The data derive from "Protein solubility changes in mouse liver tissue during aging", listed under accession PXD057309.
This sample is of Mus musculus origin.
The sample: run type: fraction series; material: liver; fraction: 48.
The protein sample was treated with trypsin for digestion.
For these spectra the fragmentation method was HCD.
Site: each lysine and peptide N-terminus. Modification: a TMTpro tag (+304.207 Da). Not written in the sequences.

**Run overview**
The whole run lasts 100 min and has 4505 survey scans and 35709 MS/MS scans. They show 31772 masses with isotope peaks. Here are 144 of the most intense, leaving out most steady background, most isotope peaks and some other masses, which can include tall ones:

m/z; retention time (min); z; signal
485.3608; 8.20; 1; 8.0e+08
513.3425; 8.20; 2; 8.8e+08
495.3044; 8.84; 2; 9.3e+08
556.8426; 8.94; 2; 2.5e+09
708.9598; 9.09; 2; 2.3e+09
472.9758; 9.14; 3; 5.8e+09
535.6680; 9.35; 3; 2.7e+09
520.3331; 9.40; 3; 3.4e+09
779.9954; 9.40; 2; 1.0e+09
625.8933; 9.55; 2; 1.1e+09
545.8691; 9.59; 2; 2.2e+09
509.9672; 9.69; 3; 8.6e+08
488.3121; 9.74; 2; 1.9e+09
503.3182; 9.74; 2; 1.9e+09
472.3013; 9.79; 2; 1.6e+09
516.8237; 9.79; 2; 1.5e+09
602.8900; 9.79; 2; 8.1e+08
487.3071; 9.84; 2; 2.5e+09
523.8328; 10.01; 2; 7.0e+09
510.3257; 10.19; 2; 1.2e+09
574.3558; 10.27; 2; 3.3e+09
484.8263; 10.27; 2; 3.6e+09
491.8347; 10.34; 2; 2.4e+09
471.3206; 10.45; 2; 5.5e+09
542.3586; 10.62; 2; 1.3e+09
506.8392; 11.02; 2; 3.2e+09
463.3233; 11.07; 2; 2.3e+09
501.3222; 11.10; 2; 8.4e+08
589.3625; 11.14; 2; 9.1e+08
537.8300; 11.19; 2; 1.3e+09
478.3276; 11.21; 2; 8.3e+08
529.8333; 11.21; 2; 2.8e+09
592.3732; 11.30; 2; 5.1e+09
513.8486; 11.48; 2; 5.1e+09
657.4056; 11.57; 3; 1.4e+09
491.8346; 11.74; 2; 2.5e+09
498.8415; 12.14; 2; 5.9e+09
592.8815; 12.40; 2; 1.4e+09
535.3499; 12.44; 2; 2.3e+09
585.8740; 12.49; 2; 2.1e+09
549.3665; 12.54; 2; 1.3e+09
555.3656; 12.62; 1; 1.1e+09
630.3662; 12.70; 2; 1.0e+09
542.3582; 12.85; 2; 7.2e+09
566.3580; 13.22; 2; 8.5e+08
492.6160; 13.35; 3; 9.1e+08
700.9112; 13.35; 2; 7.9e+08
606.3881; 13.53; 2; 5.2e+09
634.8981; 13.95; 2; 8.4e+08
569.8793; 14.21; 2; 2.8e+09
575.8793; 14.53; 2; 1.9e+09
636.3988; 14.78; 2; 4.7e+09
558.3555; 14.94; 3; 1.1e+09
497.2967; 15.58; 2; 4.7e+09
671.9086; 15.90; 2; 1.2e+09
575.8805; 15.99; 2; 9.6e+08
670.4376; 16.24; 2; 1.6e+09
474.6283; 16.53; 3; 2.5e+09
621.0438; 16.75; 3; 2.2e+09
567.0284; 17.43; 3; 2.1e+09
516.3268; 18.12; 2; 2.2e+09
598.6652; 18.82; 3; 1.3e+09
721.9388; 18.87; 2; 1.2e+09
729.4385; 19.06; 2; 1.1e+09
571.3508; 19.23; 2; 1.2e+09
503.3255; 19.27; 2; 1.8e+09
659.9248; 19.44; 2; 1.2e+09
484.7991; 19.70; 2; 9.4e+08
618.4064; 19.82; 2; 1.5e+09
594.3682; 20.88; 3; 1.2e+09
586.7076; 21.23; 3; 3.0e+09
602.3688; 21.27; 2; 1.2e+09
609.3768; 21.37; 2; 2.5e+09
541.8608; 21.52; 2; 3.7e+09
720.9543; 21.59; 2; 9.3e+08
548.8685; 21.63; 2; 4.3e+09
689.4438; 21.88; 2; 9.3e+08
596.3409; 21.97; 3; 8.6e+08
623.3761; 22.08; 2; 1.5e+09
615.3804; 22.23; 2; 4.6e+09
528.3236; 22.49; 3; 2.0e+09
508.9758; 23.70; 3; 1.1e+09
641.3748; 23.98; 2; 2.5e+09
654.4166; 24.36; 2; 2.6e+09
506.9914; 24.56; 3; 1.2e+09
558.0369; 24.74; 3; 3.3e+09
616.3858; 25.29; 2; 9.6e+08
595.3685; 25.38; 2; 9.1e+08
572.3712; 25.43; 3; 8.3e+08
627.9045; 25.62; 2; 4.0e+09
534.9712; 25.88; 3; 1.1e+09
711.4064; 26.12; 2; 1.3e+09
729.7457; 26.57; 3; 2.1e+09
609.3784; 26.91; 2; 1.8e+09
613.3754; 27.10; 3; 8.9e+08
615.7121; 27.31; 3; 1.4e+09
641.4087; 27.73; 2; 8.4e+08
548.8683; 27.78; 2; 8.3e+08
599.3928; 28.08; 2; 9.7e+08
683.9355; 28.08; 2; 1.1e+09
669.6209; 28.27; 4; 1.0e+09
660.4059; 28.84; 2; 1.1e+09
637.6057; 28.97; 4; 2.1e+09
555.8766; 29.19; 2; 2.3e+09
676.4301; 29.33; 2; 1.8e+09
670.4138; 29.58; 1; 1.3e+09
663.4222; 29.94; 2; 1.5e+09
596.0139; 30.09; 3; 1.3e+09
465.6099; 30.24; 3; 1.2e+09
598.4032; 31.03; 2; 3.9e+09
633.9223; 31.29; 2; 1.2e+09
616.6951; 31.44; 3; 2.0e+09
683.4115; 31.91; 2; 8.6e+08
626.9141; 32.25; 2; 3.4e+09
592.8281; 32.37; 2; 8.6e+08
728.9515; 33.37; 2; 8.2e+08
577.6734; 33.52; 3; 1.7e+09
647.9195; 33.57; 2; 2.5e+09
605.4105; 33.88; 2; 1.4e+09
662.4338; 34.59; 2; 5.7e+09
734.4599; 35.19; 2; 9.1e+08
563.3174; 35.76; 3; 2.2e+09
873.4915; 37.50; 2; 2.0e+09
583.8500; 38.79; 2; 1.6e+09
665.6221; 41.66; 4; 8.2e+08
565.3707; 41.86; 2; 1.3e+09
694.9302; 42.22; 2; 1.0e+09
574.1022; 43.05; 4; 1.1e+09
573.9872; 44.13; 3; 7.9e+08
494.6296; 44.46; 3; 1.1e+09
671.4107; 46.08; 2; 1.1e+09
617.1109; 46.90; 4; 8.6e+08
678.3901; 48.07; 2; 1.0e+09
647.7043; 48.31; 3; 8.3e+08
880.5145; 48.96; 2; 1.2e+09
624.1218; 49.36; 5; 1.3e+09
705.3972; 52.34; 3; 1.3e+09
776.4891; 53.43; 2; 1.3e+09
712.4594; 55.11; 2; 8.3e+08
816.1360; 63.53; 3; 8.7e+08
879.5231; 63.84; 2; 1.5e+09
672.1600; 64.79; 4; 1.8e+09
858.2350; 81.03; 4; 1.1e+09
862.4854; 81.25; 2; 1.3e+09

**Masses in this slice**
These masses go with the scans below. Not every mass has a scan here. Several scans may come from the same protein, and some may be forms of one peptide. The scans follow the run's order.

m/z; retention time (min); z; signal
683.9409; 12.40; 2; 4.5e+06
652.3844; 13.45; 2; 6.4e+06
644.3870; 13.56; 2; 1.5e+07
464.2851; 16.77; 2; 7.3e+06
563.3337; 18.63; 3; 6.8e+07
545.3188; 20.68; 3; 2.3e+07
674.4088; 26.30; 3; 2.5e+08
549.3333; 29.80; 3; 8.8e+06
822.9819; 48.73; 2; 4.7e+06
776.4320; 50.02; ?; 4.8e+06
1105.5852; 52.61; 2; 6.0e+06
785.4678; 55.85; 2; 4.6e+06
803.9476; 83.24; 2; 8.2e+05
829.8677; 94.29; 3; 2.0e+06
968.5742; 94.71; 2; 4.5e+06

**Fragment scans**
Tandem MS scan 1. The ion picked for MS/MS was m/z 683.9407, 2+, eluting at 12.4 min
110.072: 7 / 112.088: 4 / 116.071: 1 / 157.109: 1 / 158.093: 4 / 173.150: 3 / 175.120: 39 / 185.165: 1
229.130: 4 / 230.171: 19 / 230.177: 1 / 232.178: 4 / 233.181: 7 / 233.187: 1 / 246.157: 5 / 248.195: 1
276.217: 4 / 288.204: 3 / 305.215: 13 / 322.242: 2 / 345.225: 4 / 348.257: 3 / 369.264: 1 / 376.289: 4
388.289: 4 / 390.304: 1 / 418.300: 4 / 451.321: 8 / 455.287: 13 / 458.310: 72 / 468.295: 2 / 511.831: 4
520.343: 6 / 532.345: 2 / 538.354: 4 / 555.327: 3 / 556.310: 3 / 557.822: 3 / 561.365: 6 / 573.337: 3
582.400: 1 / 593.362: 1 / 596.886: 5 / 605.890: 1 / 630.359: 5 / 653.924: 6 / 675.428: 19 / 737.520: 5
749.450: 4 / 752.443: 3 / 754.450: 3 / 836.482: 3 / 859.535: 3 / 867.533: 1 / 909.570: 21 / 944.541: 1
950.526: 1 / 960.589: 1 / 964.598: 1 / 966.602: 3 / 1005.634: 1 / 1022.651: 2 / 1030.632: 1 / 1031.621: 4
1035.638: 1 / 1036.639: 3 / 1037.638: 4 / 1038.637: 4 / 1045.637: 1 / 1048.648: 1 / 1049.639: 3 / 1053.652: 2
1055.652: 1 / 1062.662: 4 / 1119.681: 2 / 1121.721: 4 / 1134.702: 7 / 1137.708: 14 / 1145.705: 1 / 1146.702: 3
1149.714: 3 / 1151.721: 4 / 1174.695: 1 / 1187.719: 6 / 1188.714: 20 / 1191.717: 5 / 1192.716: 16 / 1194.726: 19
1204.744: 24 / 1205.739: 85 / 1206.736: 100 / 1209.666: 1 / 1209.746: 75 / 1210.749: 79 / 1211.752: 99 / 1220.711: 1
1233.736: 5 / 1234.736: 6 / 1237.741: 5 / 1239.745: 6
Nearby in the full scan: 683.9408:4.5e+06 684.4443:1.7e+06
Ions assigned:
- imm R-NH3, 112.088
- y1-H2O, 157.109
- y1-NH3, 158.093
- y1, 175.120
- y2-NH3, 229.130
- y2, 246.157
- cleaved tag, 305.215
- y3, 345.225
- y4, 458.310
- b4++, 511.831
- y5-H2O, 555.327
- y5-NH3, 556.310
- b5++, 561.365
- y5, 573.337
- b6++, 596.886
- y6, 630.359
- precursor-NH3++, 675.428
- b1, 737.520
- b3, 909.570
- b4-NH3, 1005.634
- b4, 1022.651
- b5, 1121.721
Candidate: KGDIVAR (prob. 99%)

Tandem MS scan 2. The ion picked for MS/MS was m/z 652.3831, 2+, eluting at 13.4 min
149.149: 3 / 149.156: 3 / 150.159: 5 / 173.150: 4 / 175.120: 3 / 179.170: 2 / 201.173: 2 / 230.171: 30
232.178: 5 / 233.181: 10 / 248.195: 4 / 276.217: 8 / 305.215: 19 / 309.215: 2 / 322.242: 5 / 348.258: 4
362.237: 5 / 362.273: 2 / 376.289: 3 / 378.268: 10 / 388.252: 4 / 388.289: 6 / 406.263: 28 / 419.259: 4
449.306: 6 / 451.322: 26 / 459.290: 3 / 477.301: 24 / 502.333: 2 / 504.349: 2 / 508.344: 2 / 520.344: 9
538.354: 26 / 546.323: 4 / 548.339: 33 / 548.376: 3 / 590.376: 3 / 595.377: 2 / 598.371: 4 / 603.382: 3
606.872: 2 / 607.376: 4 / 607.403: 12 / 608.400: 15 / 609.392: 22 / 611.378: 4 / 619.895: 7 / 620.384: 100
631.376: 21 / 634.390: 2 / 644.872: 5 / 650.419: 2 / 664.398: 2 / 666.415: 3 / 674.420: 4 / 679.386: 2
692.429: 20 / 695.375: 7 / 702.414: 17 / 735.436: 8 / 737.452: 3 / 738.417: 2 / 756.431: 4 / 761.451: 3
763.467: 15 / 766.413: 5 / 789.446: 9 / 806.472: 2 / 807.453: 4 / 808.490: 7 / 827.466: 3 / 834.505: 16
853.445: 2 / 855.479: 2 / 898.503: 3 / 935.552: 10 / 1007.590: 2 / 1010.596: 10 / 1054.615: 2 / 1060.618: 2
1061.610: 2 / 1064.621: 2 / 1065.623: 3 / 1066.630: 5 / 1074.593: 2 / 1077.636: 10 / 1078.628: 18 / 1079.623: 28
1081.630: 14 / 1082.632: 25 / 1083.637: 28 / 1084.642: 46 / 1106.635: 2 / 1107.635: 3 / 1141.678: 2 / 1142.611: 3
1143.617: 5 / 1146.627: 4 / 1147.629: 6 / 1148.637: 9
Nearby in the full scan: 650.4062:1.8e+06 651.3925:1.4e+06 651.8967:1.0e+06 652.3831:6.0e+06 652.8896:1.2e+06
Ions assigned:
- cleaved tag, 305.215
- a1, 378.268
- b1, 406.263
- a2, 449.306
- y1, 451.322
- b2-H2O, 459.290
- b2, 477.301
- a3, 520.344
- y2, 538.354
- b3, 548.339
- y3, 609.392
- precursor-CH4SO++, 620.384
- b4-CH4SO, 631.376
- y4-CH4SO, 692.429
- b4, 695.375
- b5-CH4SO, 702.414
- y4-H2O, 738.417
- y4, 756.431
- y5-CH4SO, 763.467
- b5, 766.413
- b6-CH4SO, 789.446
- y5, 827.466
- y6-CH4SO, 834.505
- b6, 853.445
- y6, 898.503
Candidate: TAAM(ox)ASK (prob. 99%)

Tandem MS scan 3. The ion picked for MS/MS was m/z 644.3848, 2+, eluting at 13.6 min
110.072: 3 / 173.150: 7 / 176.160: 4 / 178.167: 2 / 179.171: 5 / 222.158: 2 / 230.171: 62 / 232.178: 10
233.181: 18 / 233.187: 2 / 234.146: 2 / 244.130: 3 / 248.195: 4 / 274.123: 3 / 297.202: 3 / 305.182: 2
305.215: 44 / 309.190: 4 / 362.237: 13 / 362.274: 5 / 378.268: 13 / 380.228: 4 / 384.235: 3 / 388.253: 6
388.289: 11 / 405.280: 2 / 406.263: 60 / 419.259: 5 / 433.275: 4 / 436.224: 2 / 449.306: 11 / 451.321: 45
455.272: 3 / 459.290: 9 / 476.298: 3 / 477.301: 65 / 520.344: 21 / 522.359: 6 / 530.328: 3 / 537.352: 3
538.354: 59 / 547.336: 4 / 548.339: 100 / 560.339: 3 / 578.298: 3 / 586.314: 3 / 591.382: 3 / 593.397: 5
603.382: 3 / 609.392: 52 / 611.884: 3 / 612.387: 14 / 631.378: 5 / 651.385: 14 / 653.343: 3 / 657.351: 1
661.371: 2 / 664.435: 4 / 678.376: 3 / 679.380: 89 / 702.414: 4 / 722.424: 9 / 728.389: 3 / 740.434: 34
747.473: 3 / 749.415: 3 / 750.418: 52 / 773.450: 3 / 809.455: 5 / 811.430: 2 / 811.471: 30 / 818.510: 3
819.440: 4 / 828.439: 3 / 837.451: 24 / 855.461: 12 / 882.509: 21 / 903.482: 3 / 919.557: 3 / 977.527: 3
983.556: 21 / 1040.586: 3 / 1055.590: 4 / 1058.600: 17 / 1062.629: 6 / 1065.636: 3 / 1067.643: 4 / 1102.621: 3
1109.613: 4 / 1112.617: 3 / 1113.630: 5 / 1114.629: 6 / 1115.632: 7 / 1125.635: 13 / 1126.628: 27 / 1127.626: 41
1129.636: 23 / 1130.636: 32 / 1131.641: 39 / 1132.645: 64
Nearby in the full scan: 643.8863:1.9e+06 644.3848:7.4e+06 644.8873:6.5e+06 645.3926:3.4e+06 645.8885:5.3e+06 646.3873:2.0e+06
Compared with scan 2, the neutral mass is about 16.00 Da lighter. Recurring here: that scan's b1, b2, b3, y1, y2 and y3. Moved by the same mass: scan 2's b4 to 679.380, b5 to 750.418, b6 to 837.451, y4 to 740.434, y5 to 811.471.
Ions assigned:
- int(AAM), 274.123
- cleaved tag, 305.215
- a1, 378.268
- b1, 406.263
- a2, 449.306
- y1, 451.321
- b2-H2O, 459.290
- b2, 477.301
- a3, 520.344
- b3-H2O, 530.328
- y2, 538.354
- b3, 548.339
- y3-H2O, 591.382
- y3, 609.392
- a4, 651.385
- b4-H2O, 661.371
- b4, 679.380
- y4-H2O, 722.424
- y4, 740.434
- b5, 750.418
- a6, 809.455
- y5, 811.471
- b6-H2O, 819.440
- b6, 837.451
- y6, 882.509
Candidate: TAAMASK (prob. 99%)

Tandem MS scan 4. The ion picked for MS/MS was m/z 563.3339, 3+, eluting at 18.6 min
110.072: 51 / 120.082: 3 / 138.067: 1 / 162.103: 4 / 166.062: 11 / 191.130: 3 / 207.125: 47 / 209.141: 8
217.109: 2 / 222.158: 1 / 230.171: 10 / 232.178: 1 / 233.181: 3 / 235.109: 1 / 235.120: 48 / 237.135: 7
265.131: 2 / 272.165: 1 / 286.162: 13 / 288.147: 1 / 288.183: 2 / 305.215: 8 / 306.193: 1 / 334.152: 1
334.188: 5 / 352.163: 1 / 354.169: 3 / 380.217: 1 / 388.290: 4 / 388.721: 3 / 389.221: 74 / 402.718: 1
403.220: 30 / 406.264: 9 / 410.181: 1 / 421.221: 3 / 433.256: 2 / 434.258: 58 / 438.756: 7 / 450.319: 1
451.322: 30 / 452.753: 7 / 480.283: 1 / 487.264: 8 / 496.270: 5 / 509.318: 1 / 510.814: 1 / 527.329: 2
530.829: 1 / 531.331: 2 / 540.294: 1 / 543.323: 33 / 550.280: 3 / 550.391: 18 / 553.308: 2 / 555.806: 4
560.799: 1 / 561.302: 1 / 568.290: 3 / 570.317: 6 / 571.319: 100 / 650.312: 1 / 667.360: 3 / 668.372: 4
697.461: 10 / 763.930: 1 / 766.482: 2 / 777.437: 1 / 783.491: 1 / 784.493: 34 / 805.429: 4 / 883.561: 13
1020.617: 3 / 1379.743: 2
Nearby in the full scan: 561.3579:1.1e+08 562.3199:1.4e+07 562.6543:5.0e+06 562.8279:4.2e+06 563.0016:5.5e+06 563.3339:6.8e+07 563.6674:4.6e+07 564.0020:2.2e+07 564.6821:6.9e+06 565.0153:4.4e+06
Ions assigned:
- imm H, 110.072
- imm F, 120.082
- int(HP-CO), 207.125
- int(HV-CO), 209.141
- int(SF), 235.109
- int(HP), 235.120
- int(HV), 237.135
- b2++, 286.162
- cleaved tag, 305.215
- int(PHV), 334.188
- b4++, 403.220
- a1, 406.264
- int(PHVS), 421.221
- b1, 434.258
- y1, 451.322
- b5++, 452.753
- b6-H2O++, 487.264
- b6++, 496.270
- y6++, 510.814
- a2, 543.323
- y2, 550.391
- b2-H2O, 553.308
- b7-H2O++, 560.799
- b7-H2O++ isotope, 561.302
- int(PHVSF), 568.290
- b2, 571.319
- int(PHVSFV), 667.360
- b3, 668.372
- y3, 697.461
- y4-H2O, 766.482
- a4, 777.437
- y4, 784.493
- b4, 805.429
- y5, 883.561
- y6, 1020.617
Candidate: EHPHVSFVK (prob. 99%)

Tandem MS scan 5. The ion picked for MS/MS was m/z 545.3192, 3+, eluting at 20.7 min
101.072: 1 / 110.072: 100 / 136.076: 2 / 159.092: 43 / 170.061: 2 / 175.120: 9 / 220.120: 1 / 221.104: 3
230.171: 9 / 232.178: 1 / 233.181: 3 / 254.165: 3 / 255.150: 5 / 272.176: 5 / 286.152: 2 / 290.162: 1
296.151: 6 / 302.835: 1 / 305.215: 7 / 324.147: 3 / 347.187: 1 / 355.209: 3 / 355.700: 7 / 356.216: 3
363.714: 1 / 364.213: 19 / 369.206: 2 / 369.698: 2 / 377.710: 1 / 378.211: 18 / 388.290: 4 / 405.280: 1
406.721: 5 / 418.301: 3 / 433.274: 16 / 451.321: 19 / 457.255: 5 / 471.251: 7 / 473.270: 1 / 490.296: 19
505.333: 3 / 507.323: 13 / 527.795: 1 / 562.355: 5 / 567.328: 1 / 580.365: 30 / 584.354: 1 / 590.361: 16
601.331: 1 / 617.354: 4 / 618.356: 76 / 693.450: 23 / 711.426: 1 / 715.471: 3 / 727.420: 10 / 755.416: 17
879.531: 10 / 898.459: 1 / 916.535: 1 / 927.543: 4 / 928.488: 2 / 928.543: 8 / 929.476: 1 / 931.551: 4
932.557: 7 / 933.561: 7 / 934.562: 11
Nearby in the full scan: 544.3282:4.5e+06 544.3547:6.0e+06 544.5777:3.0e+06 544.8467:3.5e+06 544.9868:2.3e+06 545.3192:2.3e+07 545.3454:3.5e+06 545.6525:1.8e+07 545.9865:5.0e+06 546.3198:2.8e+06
Ions assigned:
- imm Q, 101.072
- imm H, 110.072
- imm W, 159.092
- int(HW-CO), 296.151
- cleaved tag, 305.215
- int(HW), 324.147
- b4-H2O++, 369.206
- b4-NH3++, 369.698
- b4++, 378.211
- a1, 405.280
- b1, 433.274
- y1, 451.321
- b5++, 471.251
- b2-NH3, 473.270
- b2, 490.296
- b6++, 527.795
- y2-H2O, 562.355
- y2, 580.365
- a3, 590.361
- b3, 618.356
- y3, 693.450
- a4, 727.420
- b4, 755.416
- y4, 879.531
Candidate: QGQHWLEK (prob. 99%)

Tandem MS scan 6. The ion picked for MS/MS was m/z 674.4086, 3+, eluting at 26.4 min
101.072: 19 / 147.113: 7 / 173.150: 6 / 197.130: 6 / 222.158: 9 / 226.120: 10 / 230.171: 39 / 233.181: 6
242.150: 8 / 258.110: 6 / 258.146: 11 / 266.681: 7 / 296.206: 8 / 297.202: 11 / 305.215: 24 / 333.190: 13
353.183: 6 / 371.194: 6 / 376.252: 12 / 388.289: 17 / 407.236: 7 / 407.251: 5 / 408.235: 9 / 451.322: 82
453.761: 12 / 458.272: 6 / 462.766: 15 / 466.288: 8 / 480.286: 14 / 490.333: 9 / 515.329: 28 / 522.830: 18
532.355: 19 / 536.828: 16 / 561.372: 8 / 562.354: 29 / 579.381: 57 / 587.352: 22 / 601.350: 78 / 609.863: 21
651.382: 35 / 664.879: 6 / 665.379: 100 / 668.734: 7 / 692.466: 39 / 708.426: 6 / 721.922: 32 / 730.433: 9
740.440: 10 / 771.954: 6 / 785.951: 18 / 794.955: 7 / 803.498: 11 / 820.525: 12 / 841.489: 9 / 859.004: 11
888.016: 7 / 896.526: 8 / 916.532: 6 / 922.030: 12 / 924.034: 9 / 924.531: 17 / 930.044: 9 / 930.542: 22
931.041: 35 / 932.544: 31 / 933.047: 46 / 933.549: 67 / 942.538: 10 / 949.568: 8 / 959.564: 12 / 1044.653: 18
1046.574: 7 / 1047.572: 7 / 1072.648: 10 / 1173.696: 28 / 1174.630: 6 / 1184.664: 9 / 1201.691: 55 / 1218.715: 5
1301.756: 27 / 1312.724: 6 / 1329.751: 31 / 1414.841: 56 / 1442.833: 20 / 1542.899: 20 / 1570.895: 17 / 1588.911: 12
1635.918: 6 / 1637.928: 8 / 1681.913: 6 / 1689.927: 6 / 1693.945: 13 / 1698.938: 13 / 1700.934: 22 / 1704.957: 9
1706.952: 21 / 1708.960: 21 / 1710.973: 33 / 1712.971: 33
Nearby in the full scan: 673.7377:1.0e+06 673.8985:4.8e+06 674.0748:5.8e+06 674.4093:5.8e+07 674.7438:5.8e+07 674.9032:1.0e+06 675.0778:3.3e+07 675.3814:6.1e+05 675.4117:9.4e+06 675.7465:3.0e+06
Ions assigned:
- imm Q, 101.072
- cleaved tag, 305.215
- y1, 451.322
- b6-H2O++, 458.272
- y2-H2O, 561.372
- b3, 562.354
- y2, 579.381
- b10++, 665.379
- precursor-NH3+++, 668.734
- y3, 692.466
- b11++, 721.922
- y10++, 730.433
- b12++, 785.951
- b6, 933.549
- a10, 1301.756
- b10-NH3, 1312.724
- b10, 1329.751
- a11, 1414.841
- b11, 1442.833
- a12, 1542.899
- b12, 1570.895
Candidate: GSLRQSPLEGLQK (prob. 40%); other (prob. 60%)

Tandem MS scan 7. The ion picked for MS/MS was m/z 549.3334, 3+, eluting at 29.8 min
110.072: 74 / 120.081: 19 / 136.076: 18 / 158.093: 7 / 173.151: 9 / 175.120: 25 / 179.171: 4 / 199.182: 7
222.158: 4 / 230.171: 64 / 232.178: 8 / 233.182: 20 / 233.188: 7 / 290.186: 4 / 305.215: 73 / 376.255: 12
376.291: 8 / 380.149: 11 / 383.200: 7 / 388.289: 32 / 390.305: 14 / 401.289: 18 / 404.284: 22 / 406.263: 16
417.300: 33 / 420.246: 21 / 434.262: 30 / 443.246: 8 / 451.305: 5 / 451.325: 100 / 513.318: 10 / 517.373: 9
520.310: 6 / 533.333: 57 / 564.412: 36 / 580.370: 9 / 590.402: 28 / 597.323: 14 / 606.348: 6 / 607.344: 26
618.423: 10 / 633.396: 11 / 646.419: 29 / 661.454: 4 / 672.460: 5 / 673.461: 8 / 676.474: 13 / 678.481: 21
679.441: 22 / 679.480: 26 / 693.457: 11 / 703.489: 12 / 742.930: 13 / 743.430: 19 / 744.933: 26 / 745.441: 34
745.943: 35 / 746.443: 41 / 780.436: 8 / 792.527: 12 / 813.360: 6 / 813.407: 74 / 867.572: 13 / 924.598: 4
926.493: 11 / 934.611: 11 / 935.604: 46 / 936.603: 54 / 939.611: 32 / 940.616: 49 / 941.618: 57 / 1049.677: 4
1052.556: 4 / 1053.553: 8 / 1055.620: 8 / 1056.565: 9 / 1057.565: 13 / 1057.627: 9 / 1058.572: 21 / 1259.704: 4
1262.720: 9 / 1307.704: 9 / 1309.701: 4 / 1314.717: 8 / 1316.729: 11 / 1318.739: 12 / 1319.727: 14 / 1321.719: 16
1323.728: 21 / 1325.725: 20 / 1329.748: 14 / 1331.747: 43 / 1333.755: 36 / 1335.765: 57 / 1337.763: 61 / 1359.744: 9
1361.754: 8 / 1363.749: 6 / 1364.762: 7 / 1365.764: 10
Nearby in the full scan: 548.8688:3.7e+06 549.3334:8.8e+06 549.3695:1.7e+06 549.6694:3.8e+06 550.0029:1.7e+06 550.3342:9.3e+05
Ions assigned:
- imm Y, 136.076
- a1, 406.263
- y4++, 417.300
- b1, 434.262
- y1, 451.325
- y2-NH3, 590.402
- b2, 597.323
- y3-NH3, 703.489
- b4, 813.407
- b5, 926.493
- y6, 1049.677
Candidate: EYTDIIRK (prob. 95%)

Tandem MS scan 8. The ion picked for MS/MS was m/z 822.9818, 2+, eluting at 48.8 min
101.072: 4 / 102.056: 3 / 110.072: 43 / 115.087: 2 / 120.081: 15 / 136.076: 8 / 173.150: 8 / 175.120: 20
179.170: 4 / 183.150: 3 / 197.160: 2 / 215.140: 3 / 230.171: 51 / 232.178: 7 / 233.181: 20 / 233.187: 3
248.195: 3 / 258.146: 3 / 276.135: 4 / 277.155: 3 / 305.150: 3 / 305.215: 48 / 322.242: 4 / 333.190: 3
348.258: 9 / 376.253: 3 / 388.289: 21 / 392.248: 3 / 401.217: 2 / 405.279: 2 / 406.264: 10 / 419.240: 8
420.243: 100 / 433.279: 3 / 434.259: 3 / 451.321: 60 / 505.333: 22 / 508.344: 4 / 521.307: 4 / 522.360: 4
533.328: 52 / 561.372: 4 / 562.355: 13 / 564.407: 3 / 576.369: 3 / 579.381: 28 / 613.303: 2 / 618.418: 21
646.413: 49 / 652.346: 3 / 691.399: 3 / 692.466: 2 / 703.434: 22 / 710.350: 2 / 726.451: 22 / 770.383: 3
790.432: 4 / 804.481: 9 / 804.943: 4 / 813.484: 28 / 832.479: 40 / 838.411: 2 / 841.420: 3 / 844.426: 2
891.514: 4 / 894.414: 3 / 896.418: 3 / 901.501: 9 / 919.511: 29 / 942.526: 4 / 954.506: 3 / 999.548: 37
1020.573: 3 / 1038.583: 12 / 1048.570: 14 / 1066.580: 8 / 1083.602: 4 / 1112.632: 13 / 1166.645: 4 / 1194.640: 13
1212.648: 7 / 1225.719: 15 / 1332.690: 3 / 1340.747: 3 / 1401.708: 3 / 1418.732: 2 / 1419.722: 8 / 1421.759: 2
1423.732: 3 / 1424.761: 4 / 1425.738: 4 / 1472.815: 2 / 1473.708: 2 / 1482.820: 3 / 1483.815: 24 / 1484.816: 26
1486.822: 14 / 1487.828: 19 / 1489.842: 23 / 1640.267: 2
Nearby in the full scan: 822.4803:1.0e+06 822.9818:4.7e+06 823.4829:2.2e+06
Ions assigned:
- imm Q, 101.072
- imm E, 102.056
- imm F, 120.081
- int(FQ), 276.135
- cleaved tag, 305.215
- a1, 392.248
- b1, 420.243
- y1, 451.321
- a2, 505.333
- b2, 533.328
- y2-H2O, 561.372
- y2-NH3, 562.355
- y2, 579.381
- a3, 618.418
- b3, 646.413
- b4, 703.434
- y3, 726.451
- a5, 804.481
- y4, 813.484
- b5, 832.479
- a6, 891.514
- b6-H2O, 901.501
- b6, 919.511
- y5, 942.526
- y6, 999.548
- a7, 1038.583
- b7-H2O, 1048.570
- b7, 1066.580
- y7, 1112.632
- a8, 1166.645
- b8, 1194.640
- y8, 1225.719
Candidate: DLLGESFQK (prob. 99%)

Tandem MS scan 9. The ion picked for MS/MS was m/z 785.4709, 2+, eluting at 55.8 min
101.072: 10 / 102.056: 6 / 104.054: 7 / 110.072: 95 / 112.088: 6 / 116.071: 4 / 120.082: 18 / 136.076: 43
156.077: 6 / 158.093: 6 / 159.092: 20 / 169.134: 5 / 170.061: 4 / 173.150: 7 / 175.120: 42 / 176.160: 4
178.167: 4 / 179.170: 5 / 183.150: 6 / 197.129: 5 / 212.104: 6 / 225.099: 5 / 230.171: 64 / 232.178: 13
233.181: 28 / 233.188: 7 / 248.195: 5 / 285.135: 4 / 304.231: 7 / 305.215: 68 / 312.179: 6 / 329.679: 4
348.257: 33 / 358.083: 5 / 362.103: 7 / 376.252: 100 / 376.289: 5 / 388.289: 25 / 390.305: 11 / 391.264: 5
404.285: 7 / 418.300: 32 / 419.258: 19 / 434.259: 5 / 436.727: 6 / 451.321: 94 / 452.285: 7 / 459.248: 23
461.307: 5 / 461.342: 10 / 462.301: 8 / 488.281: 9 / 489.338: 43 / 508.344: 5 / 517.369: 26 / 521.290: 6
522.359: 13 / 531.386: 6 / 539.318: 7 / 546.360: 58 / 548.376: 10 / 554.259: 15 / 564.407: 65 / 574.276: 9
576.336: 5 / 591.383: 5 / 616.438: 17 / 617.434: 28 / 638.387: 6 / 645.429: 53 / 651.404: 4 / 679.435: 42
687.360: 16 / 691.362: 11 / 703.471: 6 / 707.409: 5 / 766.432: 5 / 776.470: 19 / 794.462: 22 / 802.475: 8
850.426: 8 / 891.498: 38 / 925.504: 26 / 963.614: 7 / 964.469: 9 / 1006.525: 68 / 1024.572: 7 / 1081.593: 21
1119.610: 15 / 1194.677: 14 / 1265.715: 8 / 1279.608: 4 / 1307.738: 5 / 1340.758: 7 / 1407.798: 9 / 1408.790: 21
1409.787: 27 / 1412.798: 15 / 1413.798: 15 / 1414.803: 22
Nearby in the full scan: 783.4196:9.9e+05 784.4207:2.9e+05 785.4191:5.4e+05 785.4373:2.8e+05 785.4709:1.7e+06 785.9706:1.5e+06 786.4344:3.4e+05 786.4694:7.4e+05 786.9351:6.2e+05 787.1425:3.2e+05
Ions assigned:
- imm M, 104.054
- cleaved tag, 305.215
- a1, 348.257
- int(MDD), 362.103
- b1, 376.252
- y1, 451.321
- a2, 461.342
- b2, 489.338
- b3, 546.360
- y2, 564.407
- a4, 617.434
- b4, 645.429
- y3, 679.435
- b5, 776.470
- y4, 794.462
- b6, 891.498
- y5, 925.504
- b7, 1006.525
- y6, 1024.572
- y7, 1081.593
- b8, 1119.610
- y8, 1194.677
Candidate: ALGVMDDLK (prob. 90%)

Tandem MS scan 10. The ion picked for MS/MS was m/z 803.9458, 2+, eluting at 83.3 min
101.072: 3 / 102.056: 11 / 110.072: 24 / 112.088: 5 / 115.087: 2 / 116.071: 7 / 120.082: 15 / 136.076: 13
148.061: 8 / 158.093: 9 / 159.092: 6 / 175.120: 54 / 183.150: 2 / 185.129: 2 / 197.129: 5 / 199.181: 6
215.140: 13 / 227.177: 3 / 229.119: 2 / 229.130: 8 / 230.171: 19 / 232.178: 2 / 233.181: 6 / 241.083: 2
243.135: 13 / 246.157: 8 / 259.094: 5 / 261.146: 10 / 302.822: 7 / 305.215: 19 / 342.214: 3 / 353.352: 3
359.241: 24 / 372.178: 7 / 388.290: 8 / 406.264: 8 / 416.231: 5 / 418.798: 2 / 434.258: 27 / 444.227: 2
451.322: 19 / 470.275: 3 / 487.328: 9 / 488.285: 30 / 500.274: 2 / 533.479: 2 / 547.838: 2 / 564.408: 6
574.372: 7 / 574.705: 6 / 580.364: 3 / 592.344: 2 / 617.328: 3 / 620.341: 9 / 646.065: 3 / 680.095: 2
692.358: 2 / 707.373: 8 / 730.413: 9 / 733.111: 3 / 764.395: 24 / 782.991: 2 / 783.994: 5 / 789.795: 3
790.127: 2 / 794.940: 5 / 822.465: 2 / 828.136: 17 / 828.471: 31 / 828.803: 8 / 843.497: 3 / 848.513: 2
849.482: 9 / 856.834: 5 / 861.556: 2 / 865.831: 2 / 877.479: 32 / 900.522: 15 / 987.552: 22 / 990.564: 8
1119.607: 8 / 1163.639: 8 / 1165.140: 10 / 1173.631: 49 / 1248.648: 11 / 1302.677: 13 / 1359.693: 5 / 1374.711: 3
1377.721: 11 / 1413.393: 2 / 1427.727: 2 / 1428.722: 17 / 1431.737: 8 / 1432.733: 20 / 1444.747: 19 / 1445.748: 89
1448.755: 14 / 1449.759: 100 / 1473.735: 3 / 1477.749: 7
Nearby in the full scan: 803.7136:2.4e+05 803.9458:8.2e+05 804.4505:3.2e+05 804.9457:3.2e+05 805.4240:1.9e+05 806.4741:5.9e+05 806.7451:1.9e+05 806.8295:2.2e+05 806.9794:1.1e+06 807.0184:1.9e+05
Ions assigned:
- imm E, 102.056
- imm R-NH3, 112.088
- y1-NH3, 158.093
- imm W, 159.092
- y1, 175.120
- y2-NH3, 229.130
- y2, 246.157
- cleaved tag, 305.215
- y3-NH3, 342.214
- y3, 359.241
- int(LEE), 372.178
- a1, 406.264
- b1, 434.258
- int(WSGL), 444.227
- y4-H2O, 470.275
- y4, 488.285
- a2, 592.344
- y5, 617.328
- b2, 620.341
- b3, 707.373
- y6, 730.413
- b4, 764.395
- precursor-H2O++, 794.940
- y7, 843.497
- a5, 849.482
- b5, 877.479
- y8, 900.522
- y9, 987.552
- b6, 990.564
- b7, 1119.607
- y10, 1173.631
- b8, 1248.648
Candidate: EWSGLLEELAR (prob. 99%)

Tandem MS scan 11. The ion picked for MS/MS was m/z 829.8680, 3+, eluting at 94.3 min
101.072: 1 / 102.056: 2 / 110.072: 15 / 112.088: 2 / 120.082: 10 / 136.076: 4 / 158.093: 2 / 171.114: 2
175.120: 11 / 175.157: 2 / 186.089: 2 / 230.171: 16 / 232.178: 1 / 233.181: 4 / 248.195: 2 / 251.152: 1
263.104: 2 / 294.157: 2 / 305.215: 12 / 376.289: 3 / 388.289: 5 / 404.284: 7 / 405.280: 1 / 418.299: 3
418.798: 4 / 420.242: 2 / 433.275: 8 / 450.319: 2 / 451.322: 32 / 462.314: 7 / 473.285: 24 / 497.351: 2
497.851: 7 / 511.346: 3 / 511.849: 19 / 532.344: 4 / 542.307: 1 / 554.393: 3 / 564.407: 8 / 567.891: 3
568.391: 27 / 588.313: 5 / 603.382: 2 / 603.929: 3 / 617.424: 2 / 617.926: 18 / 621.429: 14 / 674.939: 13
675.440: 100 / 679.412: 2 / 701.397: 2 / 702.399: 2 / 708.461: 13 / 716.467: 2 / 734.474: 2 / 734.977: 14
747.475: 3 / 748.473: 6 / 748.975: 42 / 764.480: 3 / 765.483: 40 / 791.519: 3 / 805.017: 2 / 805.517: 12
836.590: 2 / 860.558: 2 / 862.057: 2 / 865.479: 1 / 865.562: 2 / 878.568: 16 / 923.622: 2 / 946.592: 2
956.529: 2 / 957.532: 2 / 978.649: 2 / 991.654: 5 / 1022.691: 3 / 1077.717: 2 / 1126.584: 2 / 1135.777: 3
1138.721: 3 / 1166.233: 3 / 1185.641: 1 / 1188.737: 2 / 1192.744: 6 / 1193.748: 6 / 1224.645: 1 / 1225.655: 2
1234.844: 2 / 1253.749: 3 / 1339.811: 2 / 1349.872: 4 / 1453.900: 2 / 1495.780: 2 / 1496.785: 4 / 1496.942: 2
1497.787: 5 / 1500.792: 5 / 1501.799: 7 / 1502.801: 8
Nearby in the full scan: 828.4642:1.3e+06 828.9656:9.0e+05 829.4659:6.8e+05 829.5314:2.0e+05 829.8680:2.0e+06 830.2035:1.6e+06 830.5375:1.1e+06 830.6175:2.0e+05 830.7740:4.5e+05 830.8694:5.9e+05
Ions assigned:
- imm F, 120.082
- int(IG), 171.114
- int(DF), 263.104
- cleaved tag, 305.215
- a1, 376.289
- b1, 404.284
- b2++, 418.798
- y1, 451.322
- b3++, 462.314
- b4++, 511.849
- y2, 564.407
- b5++, 568.391
- b6++, 617.926
- y3, 621.429
- b7++, 675.440
- y4, 708.461
- y5-H2O, 747.475
- b8++, 748.975
- y5, 765.483
- b9++, 805.517
- b2, 836.590
- y6-H2O, 860.558
- b10++, 862.057
- y6, 878.568
- b3, 923.622
- y7, 991.654
- b4, 1022.691
- b5, 1135.777
- y8, 1138.721
- b6, 1234.844
- y9, 1253.749
- b7, 1349.872
- b8, 1496.942
Candidate: VKSVLVDFLIGSGLK (prob. 99%)

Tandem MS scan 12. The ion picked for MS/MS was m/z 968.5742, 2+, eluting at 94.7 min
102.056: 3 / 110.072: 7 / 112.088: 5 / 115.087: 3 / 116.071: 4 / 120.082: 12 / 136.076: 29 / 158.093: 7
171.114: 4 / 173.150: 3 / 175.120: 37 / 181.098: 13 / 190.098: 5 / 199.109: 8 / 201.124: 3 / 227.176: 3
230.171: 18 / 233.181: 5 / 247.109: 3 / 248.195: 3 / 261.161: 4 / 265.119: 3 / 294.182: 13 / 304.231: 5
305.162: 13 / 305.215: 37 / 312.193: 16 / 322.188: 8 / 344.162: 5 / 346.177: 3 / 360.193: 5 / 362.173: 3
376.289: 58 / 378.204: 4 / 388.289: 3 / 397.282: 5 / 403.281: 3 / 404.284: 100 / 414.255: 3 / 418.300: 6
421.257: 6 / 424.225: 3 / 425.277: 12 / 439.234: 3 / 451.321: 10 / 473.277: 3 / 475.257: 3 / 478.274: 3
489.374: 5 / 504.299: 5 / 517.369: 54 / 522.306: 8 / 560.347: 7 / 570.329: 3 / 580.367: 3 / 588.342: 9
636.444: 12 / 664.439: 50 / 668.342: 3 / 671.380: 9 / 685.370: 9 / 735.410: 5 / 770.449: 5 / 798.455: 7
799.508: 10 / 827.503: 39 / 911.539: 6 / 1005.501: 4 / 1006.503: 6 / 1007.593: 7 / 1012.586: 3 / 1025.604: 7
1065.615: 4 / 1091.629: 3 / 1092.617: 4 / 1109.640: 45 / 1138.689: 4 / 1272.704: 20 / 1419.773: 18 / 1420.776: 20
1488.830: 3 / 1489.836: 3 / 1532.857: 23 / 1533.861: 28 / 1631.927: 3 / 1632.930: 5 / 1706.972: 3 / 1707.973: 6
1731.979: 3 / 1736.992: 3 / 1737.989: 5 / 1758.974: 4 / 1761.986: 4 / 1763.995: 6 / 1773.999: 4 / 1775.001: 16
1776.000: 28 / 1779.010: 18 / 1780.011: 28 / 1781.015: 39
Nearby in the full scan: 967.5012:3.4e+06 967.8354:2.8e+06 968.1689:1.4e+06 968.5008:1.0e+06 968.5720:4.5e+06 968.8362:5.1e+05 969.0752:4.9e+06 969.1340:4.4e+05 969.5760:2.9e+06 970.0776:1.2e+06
Ions assigned:
- imm R-NH3, 112.088
- imm F, 120.082
- imm Y, 136.076
- y1-NH3, 158.093
- int(PT-CO), 171.114
- y1, 175.120
- int(PT-H2O), 181.098
- int(PT), 199.109
- int(TV), 201.124
- int(LL), 227.176
- int(YT-H2O), 247.109
- int(LF), 261.161
- int(YT), 265.119
- int(PTL-H2O), 294.182
- y2-NH3, 305.162
- cleaved tag, 305.215
- int(PTL), 312.193
- y2, 322.188
- int(YPT-H2O), 344.162
- int(LYT-H2O), 360.193
- int(YPT), 362.173
- a1, 376.289
- int(LYT), 378.204
- b1, 404.284
- y3, 421.257
- int(LFY), 424.225
- int(PTLL), 425.277
- int(YPTL), 475.257
- a2, 489.374
- y4-H2O, 504.299
- b2, 517.369
- y4, 522.306
- int(PTLLY), 588.342
- a3, 636.444
- b3, 664.439
- y5-NH3, 668.342
- y5, 685.370
- y6, 798.455
- a4, 799.508
- b4, 827.503
- y7, 911.539
- b6-H2O, 1007.593
- y8, 1012.586
- b6, 1025.604
- y9-H2O, 1091.629
- y9-NH3, 1092.617
- y9, 1109.640
- b7, 1138.689
- y10, 1272.704
- y11, 1419.773
- y11 isotope, 1420.776
- y12, 1532.857
- y12 isotope, 1533.861
Candidate: VLFYPTLLYTVFR (prob. 99%)

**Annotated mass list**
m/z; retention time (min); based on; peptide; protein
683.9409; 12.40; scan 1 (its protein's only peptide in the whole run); KGDIVAR; Pkn1 (or a close relative) (rests on one peptide)
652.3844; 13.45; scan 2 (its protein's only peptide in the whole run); TAAM(ox)ASK; Ugt3a1 (rests on one peptide)
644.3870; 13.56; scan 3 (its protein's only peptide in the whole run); TAAMASK; Ugt3a1 (rests on one peptide)
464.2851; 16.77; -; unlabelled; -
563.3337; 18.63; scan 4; EHPHVSFVK; Glrx3
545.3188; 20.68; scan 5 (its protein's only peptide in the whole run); QGQHWLEK; Sec11a (rests on one peptide)
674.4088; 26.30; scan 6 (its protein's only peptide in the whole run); GSLRQSPLEGLQK (only a guess); Aven, if the peptide is right (rests on one peptide)
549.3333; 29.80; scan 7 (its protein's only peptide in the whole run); EYTDIIRK; Cdc34 (rests on one peptide)
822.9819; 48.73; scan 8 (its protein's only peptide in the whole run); DLLGESFQK; Znf598 (rests on one peptide)
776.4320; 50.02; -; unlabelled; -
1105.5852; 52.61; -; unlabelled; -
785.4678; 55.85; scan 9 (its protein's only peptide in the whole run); ALGVMDDLK; Mgat1 (rests on one peptide)
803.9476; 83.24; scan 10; EWSGLLEELAR; Pfkp
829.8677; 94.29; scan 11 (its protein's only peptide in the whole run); VKSVLVDFLIGSGLK; Isyna1 (rests on one peptide)
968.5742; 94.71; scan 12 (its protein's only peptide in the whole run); VLFYPTLLYTVFR; Ptpmt1 (rests on one peptide)